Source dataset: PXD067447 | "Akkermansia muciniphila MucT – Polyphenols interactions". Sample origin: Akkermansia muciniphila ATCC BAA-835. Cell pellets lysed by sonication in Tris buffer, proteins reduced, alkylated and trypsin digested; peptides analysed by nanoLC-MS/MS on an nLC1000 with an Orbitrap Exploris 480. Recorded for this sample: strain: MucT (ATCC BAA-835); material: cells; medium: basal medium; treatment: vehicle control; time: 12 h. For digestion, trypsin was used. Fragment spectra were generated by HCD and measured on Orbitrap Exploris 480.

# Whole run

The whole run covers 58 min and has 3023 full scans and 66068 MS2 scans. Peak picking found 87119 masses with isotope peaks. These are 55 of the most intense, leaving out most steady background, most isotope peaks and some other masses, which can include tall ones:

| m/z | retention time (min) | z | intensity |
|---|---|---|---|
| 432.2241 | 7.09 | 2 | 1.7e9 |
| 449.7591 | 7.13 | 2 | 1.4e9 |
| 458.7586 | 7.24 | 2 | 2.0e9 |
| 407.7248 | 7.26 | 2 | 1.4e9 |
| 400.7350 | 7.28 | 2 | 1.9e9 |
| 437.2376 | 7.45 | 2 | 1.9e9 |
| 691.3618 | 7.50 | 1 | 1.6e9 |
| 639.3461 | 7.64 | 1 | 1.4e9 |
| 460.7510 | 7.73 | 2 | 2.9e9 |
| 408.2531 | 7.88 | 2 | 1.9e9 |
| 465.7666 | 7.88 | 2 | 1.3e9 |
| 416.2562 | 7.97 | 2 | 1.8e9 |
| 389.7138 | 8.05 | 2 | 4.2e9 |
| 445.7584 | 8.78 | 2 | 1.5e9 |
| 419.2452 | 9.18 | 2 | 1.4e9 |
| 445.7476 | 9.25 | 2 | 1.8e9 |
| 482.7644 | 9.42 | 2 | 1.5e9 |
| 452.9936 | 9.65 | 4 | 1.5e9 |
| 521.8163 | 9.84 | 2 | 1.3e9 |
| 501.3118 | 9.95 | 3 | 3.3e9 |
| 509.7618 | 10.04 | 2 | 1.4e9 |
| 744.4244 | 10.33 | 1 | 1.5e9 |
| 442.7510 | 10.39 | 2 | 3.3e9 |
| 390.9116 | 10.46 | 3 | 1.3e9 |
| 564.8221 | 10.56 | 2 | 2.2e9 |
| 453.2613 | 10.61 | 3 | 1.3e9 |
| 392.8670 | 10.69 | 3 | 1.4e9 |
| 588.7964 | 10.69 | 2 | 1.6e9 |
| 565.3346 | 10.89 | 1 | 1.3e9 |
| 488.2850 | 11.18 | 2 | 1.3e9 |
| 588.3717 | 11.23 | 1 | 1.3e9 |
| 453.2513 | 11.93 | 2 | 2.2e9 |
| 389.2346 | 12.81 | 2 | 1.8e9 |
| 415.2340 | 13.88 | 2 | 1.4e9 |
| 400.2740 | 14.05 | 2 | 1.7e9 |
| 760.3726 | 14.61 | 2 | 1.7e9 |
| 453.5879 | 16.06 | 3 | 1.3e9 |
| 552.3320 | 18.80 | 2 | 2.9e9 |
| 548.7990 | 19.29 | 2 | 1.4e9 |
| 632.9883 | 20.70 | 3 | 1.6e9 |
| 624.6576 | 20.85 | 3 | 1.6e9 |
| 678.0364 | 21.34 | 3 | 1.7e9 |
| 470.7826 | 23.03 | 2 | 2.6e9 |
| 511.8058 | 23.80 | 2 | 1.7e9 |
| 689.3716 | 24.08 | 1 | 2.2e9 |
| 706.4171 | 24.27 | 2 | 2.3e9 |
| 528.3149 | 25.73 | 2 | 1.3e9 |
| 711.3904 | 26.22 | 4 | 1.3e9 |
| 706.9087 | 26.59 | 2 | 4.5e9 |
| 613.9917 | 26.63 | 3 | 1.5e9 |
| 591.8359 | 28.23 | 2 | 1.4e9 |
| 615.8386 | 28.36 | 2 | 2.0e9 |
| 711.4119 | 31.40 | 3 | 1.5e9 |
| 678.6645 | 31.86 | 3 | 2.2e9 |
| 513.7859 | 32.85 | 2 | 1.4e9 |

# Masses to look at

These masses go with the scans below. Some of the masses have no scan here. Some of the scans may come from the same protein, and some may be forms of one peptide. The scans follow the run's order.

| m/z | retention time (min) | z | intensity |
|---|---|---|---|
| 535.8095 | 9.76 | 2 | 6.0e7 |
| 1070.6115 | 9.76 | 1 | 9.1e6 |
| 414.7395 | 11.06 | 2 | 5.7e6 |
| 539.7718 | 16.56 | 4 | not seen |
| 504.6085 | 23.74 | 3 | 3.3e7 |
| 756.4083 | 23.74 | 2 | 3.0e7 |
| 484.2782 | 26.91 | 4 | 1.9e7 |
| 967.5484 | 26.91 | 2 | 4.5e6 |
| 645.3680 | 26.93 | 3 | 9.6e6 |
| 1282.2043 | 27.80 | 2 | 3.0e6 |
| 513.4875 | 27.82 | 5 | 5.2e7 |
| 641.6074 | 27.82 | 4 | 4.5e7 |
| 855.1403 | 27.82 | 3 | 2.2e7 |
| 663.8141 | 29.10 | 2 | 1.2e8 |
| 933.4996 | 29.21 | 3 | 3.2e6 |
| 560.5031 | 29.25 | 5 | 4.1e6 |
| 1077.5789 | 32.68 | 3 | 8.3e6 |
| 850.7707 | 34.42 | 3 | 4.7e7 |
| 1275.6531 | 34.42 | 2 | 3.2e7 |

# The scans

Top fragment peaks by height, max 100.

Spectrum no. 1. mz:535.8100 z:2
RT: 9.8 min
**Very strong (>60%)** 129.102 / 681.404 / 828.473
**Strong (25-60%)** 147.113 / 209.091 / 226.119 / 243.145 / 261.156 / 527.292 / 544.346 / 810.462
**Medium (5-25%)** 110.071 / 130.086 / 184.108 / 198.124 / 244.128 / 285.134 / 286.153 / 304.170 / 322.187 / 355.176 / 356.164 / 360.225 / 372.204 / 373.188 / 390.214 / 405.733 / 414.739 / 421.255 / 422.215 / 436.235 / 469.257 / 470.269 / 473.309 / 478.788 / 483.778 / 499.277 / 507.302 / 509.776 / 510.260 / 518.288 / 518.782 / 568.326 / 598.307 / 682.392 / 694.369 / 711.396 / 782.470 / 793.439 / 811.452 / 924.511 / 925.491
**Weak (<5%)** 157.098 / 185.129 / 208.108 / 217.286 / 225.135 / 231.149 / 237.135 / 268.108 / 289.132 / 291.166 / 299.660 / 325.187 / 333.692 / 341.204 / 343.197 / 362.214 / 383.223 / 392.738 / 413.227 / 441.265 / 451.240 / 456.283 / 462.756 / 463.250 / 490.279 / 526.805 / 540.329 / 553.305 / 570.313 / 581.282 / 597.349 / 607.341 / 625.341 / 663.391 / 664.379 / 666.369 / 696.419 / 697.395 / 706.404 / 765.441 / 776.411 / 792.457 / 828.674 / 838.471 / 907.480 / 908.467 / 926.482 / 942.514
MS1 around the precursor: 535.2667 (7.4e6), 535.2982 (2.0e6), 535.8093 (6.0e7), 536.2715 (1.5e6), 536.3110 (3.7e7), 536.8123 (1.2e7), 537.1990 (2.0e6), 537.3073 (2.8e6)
What each peak is: 147.113 is y1 +K, 261.156 is y2 +N, 360.225 is y3 +V, 473.309 is y4 +L, 544.346 is y5 +A, 681.404 is y6 +H, 341.204 is y6^2, 828.473 is y7 +F, 414.739 is y7^2, 478.788 is y8^2 +K, 243.145 is b2 +NK, 390.214 is b3 +F, 598.307 is b5 +HA, 299.660 is b5^2, 711.396 is b6 +L, 810.462 is b7 +V, 405.733 is b7^2, 924.511 is b8 +N, 462.756 is b8^2, 129.102 is y1-H2O, 130.086 is y1-NH3, 244.128 is y2-NH3, 343.197 is y3-NH3, 456.283 is y4-NH3, 664.379 is y6-NH3, 811.452 is y7-NH3, 470.269 is y8-NH3^2, 225.135 is b2-H2O, 226.119 is b2-NH3, 372.204 is b3-H2O, 373.188 is b3-NH3, 581.282 is b5-NH3, 694.369 is b6-NH3, 792.457 is b7-H2O, 793.439 is b7-NH3, 907.480 is b8-NH3, 362.214 is a3, 570.313 is a5, 782.470 is a7, 526.805 is prec-H2O^2, 527.292 is prec-NH3^2, 185.129 is int AL, 285.134 is int FH, 322.187 is int HAL, 413.227 is int KFH, 421.255 is int HALV, 469.257 is int FHAL, 110.071 is H immonium
Sequence: NKFHALVNK (99%)

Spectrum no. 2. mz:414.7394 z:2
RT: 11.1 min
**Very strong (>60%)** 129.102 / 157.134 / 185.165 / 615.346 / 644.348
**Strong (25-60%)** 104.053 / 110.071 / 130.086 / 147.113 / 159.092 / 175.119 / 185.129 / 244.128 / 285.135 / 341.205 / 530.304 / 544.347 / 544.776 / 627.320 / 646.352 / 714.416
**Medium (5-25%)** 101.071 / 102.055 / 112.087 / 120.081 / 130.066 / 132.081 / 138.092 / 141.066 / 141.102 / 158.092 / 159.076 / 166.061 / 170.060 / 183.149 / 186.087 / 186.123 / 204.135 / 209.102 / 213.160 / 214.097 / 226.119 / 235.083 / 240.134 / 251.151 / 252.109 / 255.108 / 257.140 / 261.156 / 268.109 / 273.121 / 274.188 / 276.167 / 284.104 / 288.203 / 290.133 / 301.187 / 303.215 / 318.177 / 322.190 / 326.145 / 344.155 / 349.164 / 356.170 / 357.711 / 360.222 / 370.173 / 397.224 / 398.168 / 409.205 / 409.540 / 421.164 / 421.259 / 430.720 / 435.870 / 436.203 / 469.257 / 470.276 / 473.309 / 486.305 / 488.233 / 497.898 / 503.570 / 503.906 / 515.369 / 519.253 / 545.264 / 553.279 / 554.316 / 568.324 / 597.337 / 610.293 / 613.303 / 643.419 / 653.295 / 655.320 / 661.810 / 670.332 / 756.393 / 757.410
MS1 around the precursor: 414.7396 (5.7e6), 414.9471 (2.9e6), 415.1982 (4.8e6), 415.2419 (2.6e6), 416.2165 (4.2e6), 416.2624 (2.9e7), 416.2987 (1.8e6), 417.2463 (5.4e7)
Against scan 1, this peptide measures about 242.14 Da lighter. Shared peaks include scan 1's y1, y2, y3, y4, y5 and y6^2. Moved by the same mass: scan 1's b5 to 356.170 (b3 here), b6 to 469.257 (b4 here), b7 to 568.324 (b5 here).
What each peak is: 147.113 is y1 +K, 261.156 is y2 +N, 360.222 is y3 +V, 473.309 is y4 +L, 544.347 is y5 +A, 341.205 is y6^2 +H, 285.135 is b2 +FH, 356.170 is b3 +A, 469.257 is b4 +L, 568.324 is b5 +V, 129.102 is y1-H2O, 130.086 is y1-NH3, 244.128 is y2-NH3, 257.140 is a2, 322.190 is int HAL, 421.259 is int HALV, 110.071 is H immonium, 120.081 is F immonium
Sequence: FHALVNK (99%)

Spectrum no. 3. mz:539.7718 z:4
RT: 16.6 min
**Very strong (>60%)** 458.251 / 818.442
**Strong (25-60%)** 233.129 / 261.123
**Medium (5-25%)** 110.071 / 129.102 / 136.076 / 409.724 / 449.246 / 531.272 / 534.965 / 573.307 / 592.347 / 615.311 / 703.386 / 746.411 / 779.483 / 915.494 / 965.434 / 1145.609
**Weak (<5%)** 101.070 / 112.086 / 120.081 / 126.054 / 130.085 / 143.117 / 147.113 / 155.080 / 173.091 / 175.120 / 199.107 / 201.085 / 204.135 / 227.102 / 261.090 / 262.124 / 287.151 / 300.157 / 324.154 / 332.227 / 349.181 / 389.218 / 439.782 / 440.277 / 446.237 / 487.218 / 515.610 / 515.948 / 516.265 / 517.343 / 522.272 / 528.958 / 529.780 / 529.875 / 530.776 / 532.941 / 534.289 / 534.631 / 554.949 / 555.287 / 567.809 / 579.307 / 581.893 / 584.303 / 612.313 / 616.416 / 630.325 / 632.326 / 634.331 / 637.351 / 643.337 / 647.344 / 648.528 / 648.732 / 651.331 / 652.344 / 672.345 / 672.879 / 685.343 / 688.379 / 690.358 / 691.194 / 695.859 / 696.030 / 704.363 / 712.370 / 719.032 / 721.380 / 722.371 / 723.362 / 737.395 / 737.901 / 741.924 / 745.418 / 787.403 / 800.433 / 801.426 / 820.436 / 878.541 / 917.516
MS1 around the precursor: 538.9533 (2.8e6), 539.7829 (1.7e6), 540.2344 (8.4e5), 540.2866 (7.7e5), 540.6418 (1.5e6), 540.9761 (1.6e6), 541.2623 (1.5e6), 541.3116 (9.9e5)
What each peak is: nothing assigned
Sequence: no confident match

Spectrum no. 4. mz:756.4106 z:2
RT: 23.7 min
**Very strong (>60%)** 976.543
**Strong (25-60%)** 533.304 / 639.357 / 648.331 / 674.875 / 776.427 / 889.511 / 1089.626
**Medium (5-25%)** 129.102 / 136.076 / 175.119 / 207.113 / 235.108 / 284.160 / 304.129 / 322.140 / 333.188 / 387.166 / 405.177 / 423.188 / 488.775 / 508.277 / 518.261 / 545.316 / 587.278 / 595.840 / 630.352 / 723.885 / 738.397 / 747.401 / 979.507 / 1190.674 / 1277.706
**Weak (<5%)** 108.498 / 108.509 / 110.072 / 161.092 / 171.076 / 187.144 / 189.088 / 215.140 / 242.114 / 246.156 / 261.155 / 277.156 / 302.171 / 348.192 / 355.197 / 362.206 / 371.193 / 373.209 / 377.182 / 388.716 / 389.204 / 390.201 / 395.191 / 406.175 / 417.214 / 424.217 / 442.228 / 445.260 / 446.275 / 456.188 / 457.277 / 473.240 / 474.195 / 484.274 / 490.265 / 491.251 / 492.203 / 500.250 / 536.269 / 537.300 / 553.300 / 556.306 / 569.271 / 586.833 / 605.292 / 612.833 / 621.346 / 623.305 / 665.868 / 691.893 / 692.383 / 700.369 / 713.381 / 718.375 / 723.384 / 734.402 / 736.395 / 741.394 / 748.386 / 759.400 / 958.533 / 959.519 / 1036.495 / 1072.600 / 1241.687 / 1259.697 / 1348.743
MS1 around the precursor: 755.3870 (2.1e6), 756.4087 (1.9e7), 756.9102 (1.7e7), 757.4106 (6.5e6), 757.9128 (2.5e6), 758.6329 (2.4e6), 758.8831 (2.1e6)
What each peak is: 175.119 is y1 +R, 246.156 is y2 +A, 333.188 is y3 +S, 446.275 is y4 +L, 533.304 is y5 +S, 648.331 is y6 +D, 776.427 is y7 +K, 388.716 is y7^2, 889.511 is y8 +I, 445.260 is y8^2, 976.543 is y9 +S, 488.775 is y9^2, 1089.626 is y10 +L, 545.316 is y10^2, 1190.674 is y11 +T, 595.840 is y11^2, 1277.706 is y12 +S, 639.357 is y12^2, 1348.743 is y13 +A, 674.875 is y13^2, 235.108 is b2 +YA, 322.140 is b3 +S, 423.188 is b4 +T, 536.269 is b5 +L, 623.305 is b6 +S, 736.395 is b7 +I, 979.507 is b9 +KD, 759.400 is y7-NH3, 958.533 is y9-H2O, 959.519 is y9-NH3, 1072.600 is y10-NH3, 586.833 is y11-H2O^2, 1259.697 is y12-H2O, 630.352 is y12-H2O^2, 665.868 is y13-H2O^2, 304.129 is b3-H2O, 405.177 is b4-H2O, 518.261 is b5-H2O, 605.292 is b6-H2O, 718.375 is b7-H2O, 207.113 is a2, 395.191 is a4, 508.277 is a5, 747.401 is prec-H2O^2, 161.092 is int ST-CO, 171.076 is int ST-H2O, 187.144 is int TL-CO, 189.088 is int ST, 215.140 is int TL, 284.160 is int STL-H2O, 302.171 is int STL, 373.209 is int ASTL, 389.204 is int STLS, 136.076 is Y immonium
Sequence: YASTLSIKDSLSAR (99%)

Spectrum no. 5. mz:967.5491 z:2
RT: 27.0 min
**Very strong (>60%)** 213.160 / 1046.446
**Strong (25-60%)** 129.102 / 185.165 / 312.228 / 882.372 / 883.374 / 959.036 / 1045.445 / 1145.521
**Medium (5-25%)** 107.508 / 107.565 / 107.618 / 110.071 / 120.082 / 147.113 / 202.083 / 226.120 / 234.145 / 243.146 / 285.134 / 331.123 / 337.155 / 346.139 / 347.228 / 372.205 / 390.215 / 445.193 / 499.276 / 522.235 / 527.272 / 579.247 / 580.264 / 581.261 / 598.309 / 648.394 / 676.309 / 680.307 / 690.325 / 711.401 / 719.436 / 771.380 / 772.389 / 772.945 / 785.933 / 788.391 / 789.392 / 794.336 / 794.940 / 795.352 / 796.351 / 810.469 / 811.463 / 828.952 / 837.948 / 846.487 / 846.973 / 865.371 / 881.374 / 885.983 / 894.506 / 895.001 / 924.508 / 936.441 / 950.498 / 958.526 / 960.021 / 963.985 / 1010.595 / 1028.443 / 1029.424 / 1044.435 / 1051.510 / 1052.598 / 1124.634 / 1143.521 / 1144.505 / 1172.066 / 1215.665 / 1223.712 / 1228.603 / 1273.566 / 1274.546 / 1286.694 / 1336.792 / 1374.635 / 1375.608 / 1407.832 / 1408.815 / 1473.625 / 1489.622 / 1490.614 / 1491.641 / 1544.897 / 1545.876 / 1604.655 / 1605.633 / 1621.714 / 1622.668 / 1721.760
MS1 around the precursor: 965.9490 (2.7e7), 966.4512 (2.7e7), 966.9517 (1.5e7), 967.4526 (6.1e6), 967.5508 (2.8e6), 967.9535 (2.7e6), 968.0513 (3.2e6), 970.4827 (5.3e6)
Against scan 1, this peptide measures about 863.48 Da heavier. Recurring here: that scan's b2, b3, b5, b6, b7, b8 and y1. Shifted by that mass, divided by the ion's charge: that scan's b8^2 to 894.506 (b16^2 here), y2 to 1124.634 (y10 here), y3 to 1223.712 (y11 here), y4 to 1336.792 (y12 here), y5 to 1407.832 (y13 here).
What each peak is: 147.113 is y1 +K, 347.228 is y3 +SI, 648.394 is y6 +STL, 719.436 is y7 +A, 1010.595 is y9 +KY, 1124.634 is y10 +N, 1223.712 is y11 +V, 1336.792 is y12 +L, 1407.832 is y13 +A, 1544.897 is y14 +H, 772.945 is y14^2, 846.487 is y15^2 +F, 243.146 is b2 +NK, 390.215 is b3 +F, 527.272 is b4 +H, 598.309 is b5 +A, 711.401 is b6 +L, 810.469 is b7 +V, 924.508 is b8 +N, 1052.598 is b9 +K, 1215.665 is b10 +Y, 1286.694 is b11 +A, 837.948 is b15^2, 894.506 is b16^2 +I, 129.102 is y1-H2O, 226.120 is b2-NH3, 372.205 is b3-H2O, 785.933 is b14-NH3^2, 828.952 is b15-H2O^2, 885.983 is b16-NH3^2, 499.276 is a4, 958.526 is prec-H2O^2, 959.036 is prec-NH3^2, 110.071 is H immonium, 120.082 is F immonium, 895.001 is b16^2+i
Sequence: NKFHALVNKYASTLSIK (99%)

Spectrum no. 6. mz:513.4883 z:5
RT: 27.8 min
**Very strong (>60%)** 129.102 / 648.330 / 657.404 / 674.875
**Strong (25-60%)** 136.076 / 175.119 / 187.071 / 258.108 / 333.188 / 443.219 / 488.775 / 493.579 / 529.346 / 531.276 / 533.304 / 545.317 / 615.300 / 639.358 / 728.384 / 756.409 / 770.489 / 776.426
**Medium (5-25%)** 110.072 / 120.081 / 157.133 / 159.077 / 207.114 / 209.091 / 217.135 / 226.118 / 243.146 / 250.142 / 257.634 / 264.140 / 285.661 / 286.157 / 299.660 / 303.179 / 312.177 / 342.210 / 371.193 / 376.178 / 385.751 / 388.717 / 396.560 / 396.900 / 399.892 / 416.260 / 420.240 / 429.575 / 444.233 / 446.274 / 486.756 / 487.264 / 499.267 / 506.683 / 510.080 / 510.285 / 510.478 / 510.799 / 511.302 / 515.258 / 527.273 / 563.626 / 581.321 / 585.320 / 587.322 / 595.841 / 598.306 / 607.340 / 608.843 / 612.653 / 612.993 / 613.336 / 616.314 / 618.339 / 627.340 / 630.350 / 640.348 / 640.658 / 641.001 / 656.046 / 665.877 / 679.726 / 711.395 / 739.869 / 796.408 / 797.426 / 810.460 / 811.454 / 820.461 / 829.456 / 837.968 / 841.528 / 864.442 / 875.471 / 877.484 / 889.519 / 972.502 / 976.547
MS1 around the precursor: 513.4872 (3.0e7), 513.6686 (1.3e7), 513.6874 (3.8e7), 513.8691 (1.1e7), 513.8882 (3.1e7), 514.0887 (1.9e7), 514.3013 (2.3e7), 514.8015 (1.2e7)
Against scan 5, this peptide measures about 629.32 Da heavier. Shared peaks include scan 5's b2, b4, b5, b6 and b7. Shifted by that mass: that scan's y1 to 776.426 (y7 here), y3 to 976.547 (y9 here).
What each peak is: 175.119 is y1 +R, 333.188 is y3 +SA, 446.274 is y4 +L, 533.304 is y5 +S, 648.330 is y6 +D, 776.426 is y7 +K, 388.717 is y7^2, 889.519 is y8 +I, 976.547 is y9 +S, 488.775 is y9^2, 545.317 is y10^2 +L, 595.841 is y11^2 +T, 639.358 is y12^2 +S, 674.875 is y13^2 +A, 756.409 is y14^2 +Y, 820.461 is y15^2 +K, 877.484 is y16^2 +N, 585.320 is y16^3, 618.339 is y17^3 +V, 656.046 is y18^3 +L, 679.726 is y19^3 +A, 243.146 is b2 +NK, 527.273 is b4 +FH, 264.140 is b4^2, 598.306 is b5 +A, 299.660 is b5^2, 711.395 is b6 +L, 810.460 is b7 +V, 429.575 is b11^3, 587.322 is y11-NH3^2, 630.350 is y12-H2O^2, 665.877 is y13-H2O^2, 811.454 is y15-H2O^2, 226.118 is b2-NH3, 510.080 is prec-NH3^5, 159.077 is int AS, 110.072 is H immonium, 120.081 is F immonium, 136.076 is Y immonium, 510.285 is prec-NH3^5+i
Sequence: NKFHALVNKYASTLSIKDSLSAR (99%)
Probable second peptide in the scan: DAAIQLLQR/2 at m/z 514.30, with 187.071 is b2, 258.108 is b3, 303.179 is y2, 371.193 is b4, 416.260 is y3, 529.346 is y4, 657.404 is y5, 770.489 is y6, 841.528 is y7

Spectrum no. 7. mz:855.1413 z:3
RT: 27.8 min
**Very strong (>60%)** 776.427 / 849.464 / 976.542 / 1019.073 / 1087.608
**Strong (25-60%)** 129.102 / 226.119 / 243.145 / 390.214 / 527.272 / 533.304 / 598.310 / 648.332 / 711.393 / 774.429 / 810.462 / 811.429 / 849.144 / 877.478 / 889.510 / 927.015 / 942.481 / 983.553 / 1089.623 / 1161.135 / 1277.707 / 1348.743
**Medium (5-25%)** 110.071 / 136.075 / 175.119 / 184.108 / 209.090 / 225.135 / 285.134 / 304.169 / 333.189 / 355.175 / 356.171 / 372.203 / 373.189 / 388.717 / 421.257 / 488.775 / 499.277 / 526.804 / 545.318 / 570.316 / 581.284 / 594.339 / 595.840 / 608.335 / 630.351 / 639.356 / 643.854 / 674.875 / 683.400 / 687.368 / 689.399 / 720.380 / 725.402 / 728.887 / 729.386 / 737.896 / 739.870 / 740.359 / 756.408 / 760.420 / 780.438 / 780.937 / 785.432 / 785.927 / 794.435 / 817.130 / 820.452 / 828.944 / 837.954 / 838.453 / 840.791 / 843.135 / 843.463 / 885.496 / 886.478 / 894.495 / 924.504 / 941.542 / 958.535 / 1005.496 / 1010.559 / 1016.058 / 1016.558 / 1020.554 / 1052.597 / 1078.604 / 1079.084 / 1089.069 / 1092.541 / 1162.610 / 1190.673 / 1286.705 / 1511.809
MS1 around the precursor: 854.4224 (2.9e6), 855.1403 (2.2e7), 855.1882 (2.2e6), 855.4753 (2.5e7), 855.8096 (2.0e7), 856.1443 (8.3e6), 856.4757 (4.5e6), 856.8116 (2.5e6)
The same neutral mass as scan 6, in a different charge state and at about the same time. Shared peaks include scan 6's y9^2, y10^2, y11^2, y12^2, y13^2, y14^2, y15^2 and y16^2.
What each peak is: 175.119 is y1 +R, 333.189 is y3 +SA, 533.304 is y5 +SL, 648.332 is y6 +D, 776.427 is y7 +K, 388.717 is y7^2, 889.510 is y8 +I, 976.542 is y9 +S, 488.775 is y9^2, 1089.623 is y10 +L, 545.318 is y10^2, 1190.673 is y11 +T, 595.840 is y11^2, 1277.707 is y12 +S, 639.356 is y12^2, 1348.743 is y13 +A, 674.875 is y13^2, 1511.809 is y14 +Y, 756.408 is y14^2, 820.452 is y15^2 +K, 877.478 is y16^2 +N, 927.015 is y17^2 +V, 983.553 is y18^2 +L, 1019.073 is y19^2 +A, 1087.608 is y20^2 +H, 725.402 is y20^3, 1161.135 is y21^2 +F, 774.429 is y21^3, 817.130 is y22^3 +K, 243.145 is b2 +NK, 390.214 is b3 +F, 527.272 is b4 +H, 598.310 is b5 +A, 711.393 is b6 +L, 810.462 is b7 +V, 924.504 is b8 +N, 1052.597 is b9 +K, 526.804 is b9^2, 608.335 is b10^2 +Y, 1286.705 is b11 +A, 643.854 is b11^2, 687.368 is b12^2 +S, 737.896 is b13^2 +T, 794.435 is b14^2 +L, 837.954 is b15^2 +S, 894.495 is b16^2 +I, 958.535 is b17^2 +K, 1016.058 is b18^2 +D, 630.351 is y12-H2O^2, 1010.559 is y19-NH3^2, 1078.604 is y20-H2O^2, 1079.084 is y20-NH3^2, 225.135 is b2-H2O, 226.119 is b2-NH3, 372.203 is b3-H2O, 373.189 is b3-NH3, 581.284 is b5-NH3, 728.887 is b13-H2O^2, 729.386 is b13-NH3^2, 785.432 is b14-H2O^2, 785.927 is b14-NH3^2, 828.944 is b15-H2O^2, 885.496 is b16-H2O^2, 499.277 is a4, 570.316 is a5, 683.400 is a6, 849.464 is prec-NH3^3, 285.134 is int FH, 356.171 is int FHA, 421.257 is int HALV, 110.071 is H immonium, 136.075 is Y immonium, 838.453 is b15^2+i, 1016.558 is b18^2+i
Sequence: NKFHALVNKYASTLSIKDSLSAR (99%)

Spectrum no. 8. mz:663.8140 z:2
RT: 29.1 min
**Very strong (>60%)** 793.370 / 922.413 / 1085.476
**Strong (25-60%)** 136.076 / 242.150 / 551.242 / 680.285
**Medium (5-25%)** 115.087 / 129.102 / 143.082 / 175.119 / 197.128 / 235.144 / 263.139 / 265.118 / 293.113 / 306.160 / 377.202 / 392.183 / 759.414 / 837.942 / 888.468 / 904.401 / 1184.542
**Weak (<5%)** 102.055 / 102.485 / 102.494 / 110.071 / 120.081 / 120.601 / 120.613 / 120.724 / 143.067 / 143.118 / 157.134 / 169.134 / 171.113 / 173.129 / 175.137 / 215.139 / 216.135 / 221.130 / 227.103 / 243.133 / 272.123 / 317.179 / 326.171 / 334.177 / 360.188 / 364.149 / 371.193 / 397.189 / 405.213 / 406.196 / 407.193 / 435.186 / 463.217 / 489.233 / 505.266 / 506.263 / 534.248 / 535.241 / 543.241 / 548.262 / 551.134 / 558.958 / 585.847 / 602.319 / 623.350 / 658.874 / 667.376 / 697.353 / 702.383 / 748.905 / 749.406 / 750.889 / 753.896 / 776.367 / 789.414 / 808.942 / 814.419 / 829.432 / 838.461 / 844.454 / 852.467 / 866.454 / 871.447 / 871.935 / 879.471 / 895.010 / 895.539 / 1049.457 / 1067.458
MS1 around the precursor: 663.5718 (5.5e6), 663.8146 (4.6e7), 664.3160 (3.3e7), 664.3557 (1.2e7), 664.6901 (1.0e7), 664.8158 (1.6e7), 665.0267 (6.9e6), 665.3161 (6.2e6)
What each peak is: 175.119 is y1 +R, 306.160 is y2 +M, 551.242 is y4 +C(+71.04)A, 680.285 is y5 +E, 793.370 is y6 +L, 397.189 is y6^2, 922.413 is y7 +E, 1085.476 is y8 +Y, 543.241 is y8^2, 1184.542 is y9 +V, 143.082 is b2 +AA, 242.150 is b3 +V, 405.213 is b4 +Y, 904.401 is y7-H2O, 1067.458 is y8-H2O, 115.087 is a2, 143.118 is int AV-CO, 171.113 is int AV, 215.139 is int EL-CO, 235.144 is int VY-CO, 243.133 is int EL, 263.139 is int VY, 265.118 is int YE-CO, 293.113 is int YE, 334.177 is int AVY, 392.183 is int VYE, 406.196 is int YEL, 463.217 is int AVYE, 505.266 is int VYEL, 535.241 is int YELE, 102.055 is E immonium, 136.076 is Y immonium
Sequence: AAVYELEC(+71.04)AMR (75%); alternatively anything else (25%)

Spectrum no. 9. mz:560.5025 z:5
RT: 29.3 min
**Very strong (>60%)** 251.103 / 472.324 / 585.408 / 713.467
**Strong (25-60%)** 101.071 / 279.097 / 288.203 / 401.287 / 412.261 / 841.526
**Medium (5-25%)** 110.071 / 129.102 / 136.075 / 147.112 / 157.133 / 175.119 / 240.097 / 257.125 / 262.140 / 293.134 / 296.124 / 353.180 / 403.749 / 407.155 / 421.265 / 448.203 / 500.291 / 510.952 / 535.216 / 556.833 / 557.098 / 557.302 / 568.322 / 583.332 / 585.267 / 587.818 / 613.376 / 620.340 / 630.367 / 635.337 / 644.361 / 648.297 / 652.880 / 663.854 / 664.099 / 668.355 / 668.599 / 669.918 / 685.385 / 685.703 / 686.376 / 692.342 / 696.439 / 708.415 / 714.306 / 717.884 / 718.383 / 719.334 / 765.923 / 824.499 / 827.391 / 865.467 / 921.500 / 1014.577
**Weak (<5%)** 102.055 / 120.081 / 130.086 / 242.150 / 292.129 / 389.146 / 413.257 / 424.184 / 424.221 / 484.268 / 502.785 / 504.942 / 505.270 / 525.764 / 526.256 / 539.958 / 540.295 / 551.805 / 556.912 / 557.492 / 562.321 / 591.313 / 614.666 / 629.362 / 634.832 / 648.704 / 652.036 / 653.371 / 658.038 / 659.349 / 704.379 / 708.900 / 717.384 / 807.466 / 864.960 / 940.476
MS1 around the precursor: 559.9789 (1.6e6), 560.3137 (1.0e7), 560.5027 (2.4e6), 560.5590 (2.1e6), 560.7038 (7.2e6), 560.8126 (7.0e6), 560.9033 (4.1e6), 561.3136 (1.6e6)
What each peak is: 147.112 is y1 +K, 262.140 is y2 +D, 448.203 is y4 +GE, 585.267 is y5 +H, 293.134 is y5^2, 714.306 is y6 +E, 827.391 is y7 +L, 940.476 is y8 +L, 591.313 is y10^2 +LQ, 634.832 is y11^2 +S, 692.342 is y12^2 +D, 587.818 is b10^2, 644.361 is b11^2 +L, 708.415 is b12^2 +K, 765.923 is b13^2 +D, 510.952 is b13^3, 539.958 is b14^3 +S, 620.340 is b16^3 +LQ, 658.038 is b17^3 +L, 129.102 is y1-H2O, 130.086 is y1-NH3, 525.764 is y9-H2O^2, 526.256 is y9-NH3^2, 921.500 is b16-NH3^2, 557.098 is prec-NH3^5, 101.071 is Q immonium, 102.055 is E immonium, 110.071 is H immonium, 136.075 is Y immonium, 540.295 is b14^3+i, 557.302 is prec-NH3^5+i
Sequence: ATREIYRNLGLKDSLQLLEHGEDK (99%)

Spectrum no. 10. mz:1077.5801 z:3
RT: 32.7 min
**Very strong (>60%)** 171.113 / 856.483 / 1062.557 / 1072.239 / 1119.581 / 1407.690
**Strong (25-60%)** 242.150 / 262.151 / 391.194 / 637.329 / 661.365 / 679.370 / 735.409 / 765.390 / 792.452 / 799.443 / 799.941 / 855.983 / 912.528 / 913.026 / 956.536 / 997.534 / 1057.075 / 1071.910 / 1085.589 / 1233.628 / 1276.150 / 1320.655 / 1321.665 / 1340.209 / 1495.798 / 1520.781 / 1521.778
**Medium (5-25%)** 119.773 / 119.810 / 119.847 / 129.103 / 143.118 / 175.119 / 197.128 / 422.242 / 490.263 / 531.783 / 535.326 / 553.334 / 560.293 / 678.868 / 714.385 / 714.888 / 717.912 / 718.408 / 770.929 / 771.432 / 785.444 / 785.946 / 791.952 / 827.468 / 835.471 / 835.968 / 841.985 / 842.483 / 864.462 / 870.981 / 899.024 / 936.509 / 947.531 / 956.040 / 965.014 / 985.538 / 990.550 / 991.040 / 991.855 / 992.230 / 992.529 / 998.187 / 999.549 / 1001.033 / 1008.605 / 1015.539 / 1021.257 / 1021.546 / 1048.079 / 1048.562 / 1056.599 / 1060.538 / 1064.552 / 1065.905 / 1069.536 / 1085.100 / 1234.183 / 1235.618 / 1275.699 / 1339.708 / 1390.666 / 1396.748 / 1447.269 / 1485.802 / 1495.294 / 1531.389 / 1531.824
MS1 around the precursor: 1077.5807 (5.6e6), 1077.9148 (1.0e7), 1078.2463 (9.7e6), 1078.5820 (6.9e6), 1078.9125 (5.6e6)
What each peak is: 175.119 is y1 +R, 262.151 is y2 +S, 391.194 is y3 +E, 490.263 is y4 +V, 637.329 is y5 +F, 765.390 is y6 +Q, 864.462 is y7 +V, 1062.557 is y9 +PT, 531.783 is y9^2, 1119.581 is y10 +G, 560.293 is y10^2, 1233.628 is y11 +N, 1320.655 is y12 +S, 1407.690 is y13 +S, 1520.781 is y14 +L, 1339.708 is y24^2, 1495.294 is y27^2 +PTI, 171.113 is b2 +VA, 242.150 is b3 +A, 553.334 is b6 +PTI, 1008.605 is b10, 661.365 is b13^2 +PTD, 717.912 is b14^2 +I, 799.443 is b15^2 +Y, 855.983 is b16^2 +I, 912.528 is b17^2 +L, 956.040 is b18^2 +S, 999.549 is b19^2 +S, 1390.666 is y13-NH3, 422.242 is b5-H2O, 535.326 is b6-H2O, 835.471 is b9-NH3, 947.531 is b18-NH3^2, 990.550 is b19-H2O^2, 991.040 is b19-NH3^2, 143.118 is a2, 1071.910 is prec-NH3^3, 718.408 is b14^2+i, 799.941 is b15^2+i, 856.483 is b16^2+i, 913.026 is b17^2+i, 956.536 is b18^2+i, 1072.239 is prec-NH3^3+i, 1321.665 is y12+i, 1340.209 is y24^2+i, 1521.778 is y14+i
Sequence: VAAPTIKNGRPTDIYILSSNGPTVQFVESR (99%)

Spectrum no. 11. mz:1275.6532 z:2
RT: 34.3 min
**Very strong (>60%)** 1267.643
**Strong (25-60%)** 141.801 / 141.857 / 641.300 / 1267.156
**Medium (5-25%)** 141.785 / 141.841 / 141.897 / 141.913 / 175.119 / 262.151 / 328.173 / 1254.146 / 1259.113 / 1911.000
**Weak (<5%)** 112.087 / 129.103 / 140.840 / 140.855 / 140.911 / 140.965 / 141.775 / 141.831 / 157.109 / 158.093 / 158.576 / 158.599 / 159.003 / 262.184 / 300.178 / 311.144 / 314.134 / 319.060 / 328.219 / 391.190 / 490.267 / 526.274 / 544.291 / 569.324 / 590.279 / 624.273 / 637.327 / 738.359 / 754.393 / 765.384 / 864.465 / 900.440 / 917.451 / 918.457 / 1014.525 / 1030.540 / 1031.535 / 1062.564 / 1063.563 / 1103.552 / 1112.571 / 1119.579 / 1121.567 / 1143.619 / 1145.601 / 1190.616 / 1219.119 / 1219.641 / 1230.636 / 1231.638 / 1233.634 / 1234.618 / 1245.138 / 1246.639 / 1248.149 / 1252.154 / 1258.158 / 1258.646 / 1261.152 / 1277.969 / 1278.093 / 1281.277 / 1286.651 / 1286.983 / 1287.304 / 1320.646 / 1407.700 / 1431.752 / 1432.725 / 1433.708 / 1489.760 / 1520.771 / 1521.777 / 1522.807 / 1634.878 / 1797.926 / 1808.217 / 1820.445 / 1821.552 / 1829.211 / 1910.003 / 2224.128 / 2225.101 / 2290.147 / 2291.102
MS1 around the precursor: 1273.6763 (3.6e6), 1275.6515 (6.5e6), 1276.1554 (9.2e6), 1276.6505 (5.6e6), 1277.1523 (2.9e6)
Compared with scan 10, the neutral mass is about 680.43 Da lighter. Shared peaks include that scan's y6, y7, y9, y10, y11, y12, y13 and y14. Moved by the same mass: scan 10's b10 to 328.173 (b3 here).
What each peak is: 175.119 is y1 +R, 262.151 is y2 +S, 391.190 is y3 +E, 490.267 is y4 +V, 637.327 is y5 +F, 765.384 is y6 +Q, 864.465 is y7 +V, 1062.564 is y9 +PT, 1119.579 is y10 +G, 1233.634 is y11 +N, 1320.646 is y12 +S, 1407.700 is y13 +S, 1520.771 is y14 +L, 1910.003 is y17 +IYI, 1063.563 is y19^2 +TD, 328.173 is b3 +NGR, 526.274 is b5 +PT, 641.300 is b6 +D, 754.393 is b7 +I, 917.451 is b8 +Y, 1030.540 is b9 +I, 1143.619 is b10 +L, 1230.636 is b11 +S, 157.109 is y1-H2O, 158.093 is y1-NH3, 1103.552 is y20-NH3^2, 311.144 is b3-NH3, 624.273 is b6-NH3, 300.178 is a3, 1267.156 is prec-NH3^2, 314.134 is int PTD, 590.279 is int PTDIY, 112.087 is R-NH3 immonium, 1231.638 is b11+i, 1521.777 is y14+i
Sequence: NGRPTDIYILSSNGPTVQFVESR (99%)

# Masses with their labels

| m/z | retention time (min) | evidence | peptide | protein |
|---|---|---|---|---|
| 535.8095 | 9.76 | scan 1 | NKFHALVNK | Tetratricopeptide repeat protein (B2UP11) |
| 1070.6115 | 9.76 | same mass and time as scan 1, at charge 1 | NKFHALVNK | Tetratricopeptide repeat protein (B2UP11) |
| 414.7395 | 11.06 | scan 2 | FHALVNK | Tetratricopeptide repeat protein (B2UP11) |
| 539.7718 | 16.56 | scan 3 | no label | - |
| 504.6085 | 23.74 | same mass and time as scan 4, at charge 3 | YASTLSIKDSLSAR | Tetratricopeptide repeat protein (B2UP11) |
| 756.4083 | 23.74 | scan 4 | YASTLSIKDSLSAR | Tetratricopeptide repeat protein (B2UP11) |
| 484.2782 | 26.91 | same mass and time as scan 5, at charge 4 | NKFHALVNKYASTLSIK | Tetratricopeptide repeat protein (B2UP11) |
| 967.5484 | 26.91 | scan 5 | NKFHALVNKYASTLSIK | Tetratricopeptide repeat protein (B2UP11) |
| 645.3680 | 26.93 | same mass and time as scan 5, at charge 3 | NKFHALVNKYASTLSIK | Tetratricopeptide repeat protein (B2UP11) |
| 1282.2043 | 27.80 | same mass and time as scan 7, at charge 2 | NKFHALVNKYASTLSIKDSLSAR | Tetratricopeptide repeat protein (B2UP11) |
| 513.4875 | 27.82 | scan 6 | NKFHALVNKYASTLSIKDSLSAR | Tetratricopeptide repeat protein (B2UP11) |
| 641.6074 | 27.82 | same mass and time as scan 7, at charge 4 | NKFHALVNKYASTLSIKDSLSAR | Tetratricopeptide repeat protein (B2UP11) |
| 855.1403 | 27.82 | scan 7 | NKFHALVNKYASTLSIKDSLSAR | Tetratricopeptide repeat protein (B2UP11) |
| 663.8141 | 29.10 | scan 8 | AAVYELEC(+71.04)AMR (uncertain) | Tetratricopeptide repeat protein (B2UP11), if the peptide is right |
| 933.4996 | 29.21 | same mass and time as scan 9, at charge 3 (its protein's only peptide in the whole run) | ATREIYRNLGLKDSLQLLEHGEDK | Methylenetetrahydrofolate reductase (B2UQZ6) (rests on one peptide) |
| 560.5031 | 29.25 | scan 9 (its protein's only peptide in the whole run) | ATREIYRNLGLKDSLQLLEHGEDK | Methylenetetrahydrofolate reductase (B2UQZ6) (rests on one peptide) |
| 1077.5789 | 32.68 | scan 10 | VAAPTIKNGRPTDIYILSSNGPTVQFVESR | Tetratricopeptide repeat protein (B2UP11) |
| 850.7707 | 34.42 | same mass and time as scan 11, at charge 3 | NGRPTDIYILSSNGPTVQFVESR | Tetratricopeptide repeat protein (B2UP11) |
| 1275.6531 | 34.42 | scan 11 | NGRPTDIYILSSNGPTVQFVESR | Tetratricopeptide repeat protein (B2UP11) |

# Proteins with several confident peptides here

- Scans 1, 2, 4, 5, 6, 7, 10 and 11: 7 peptides of Tetratricopeptide repeat protein (Amuc_0543, B2UP11). These scans cover residues 27-56 and 97-119 of its 340 residues. Scan 8 may belong here too.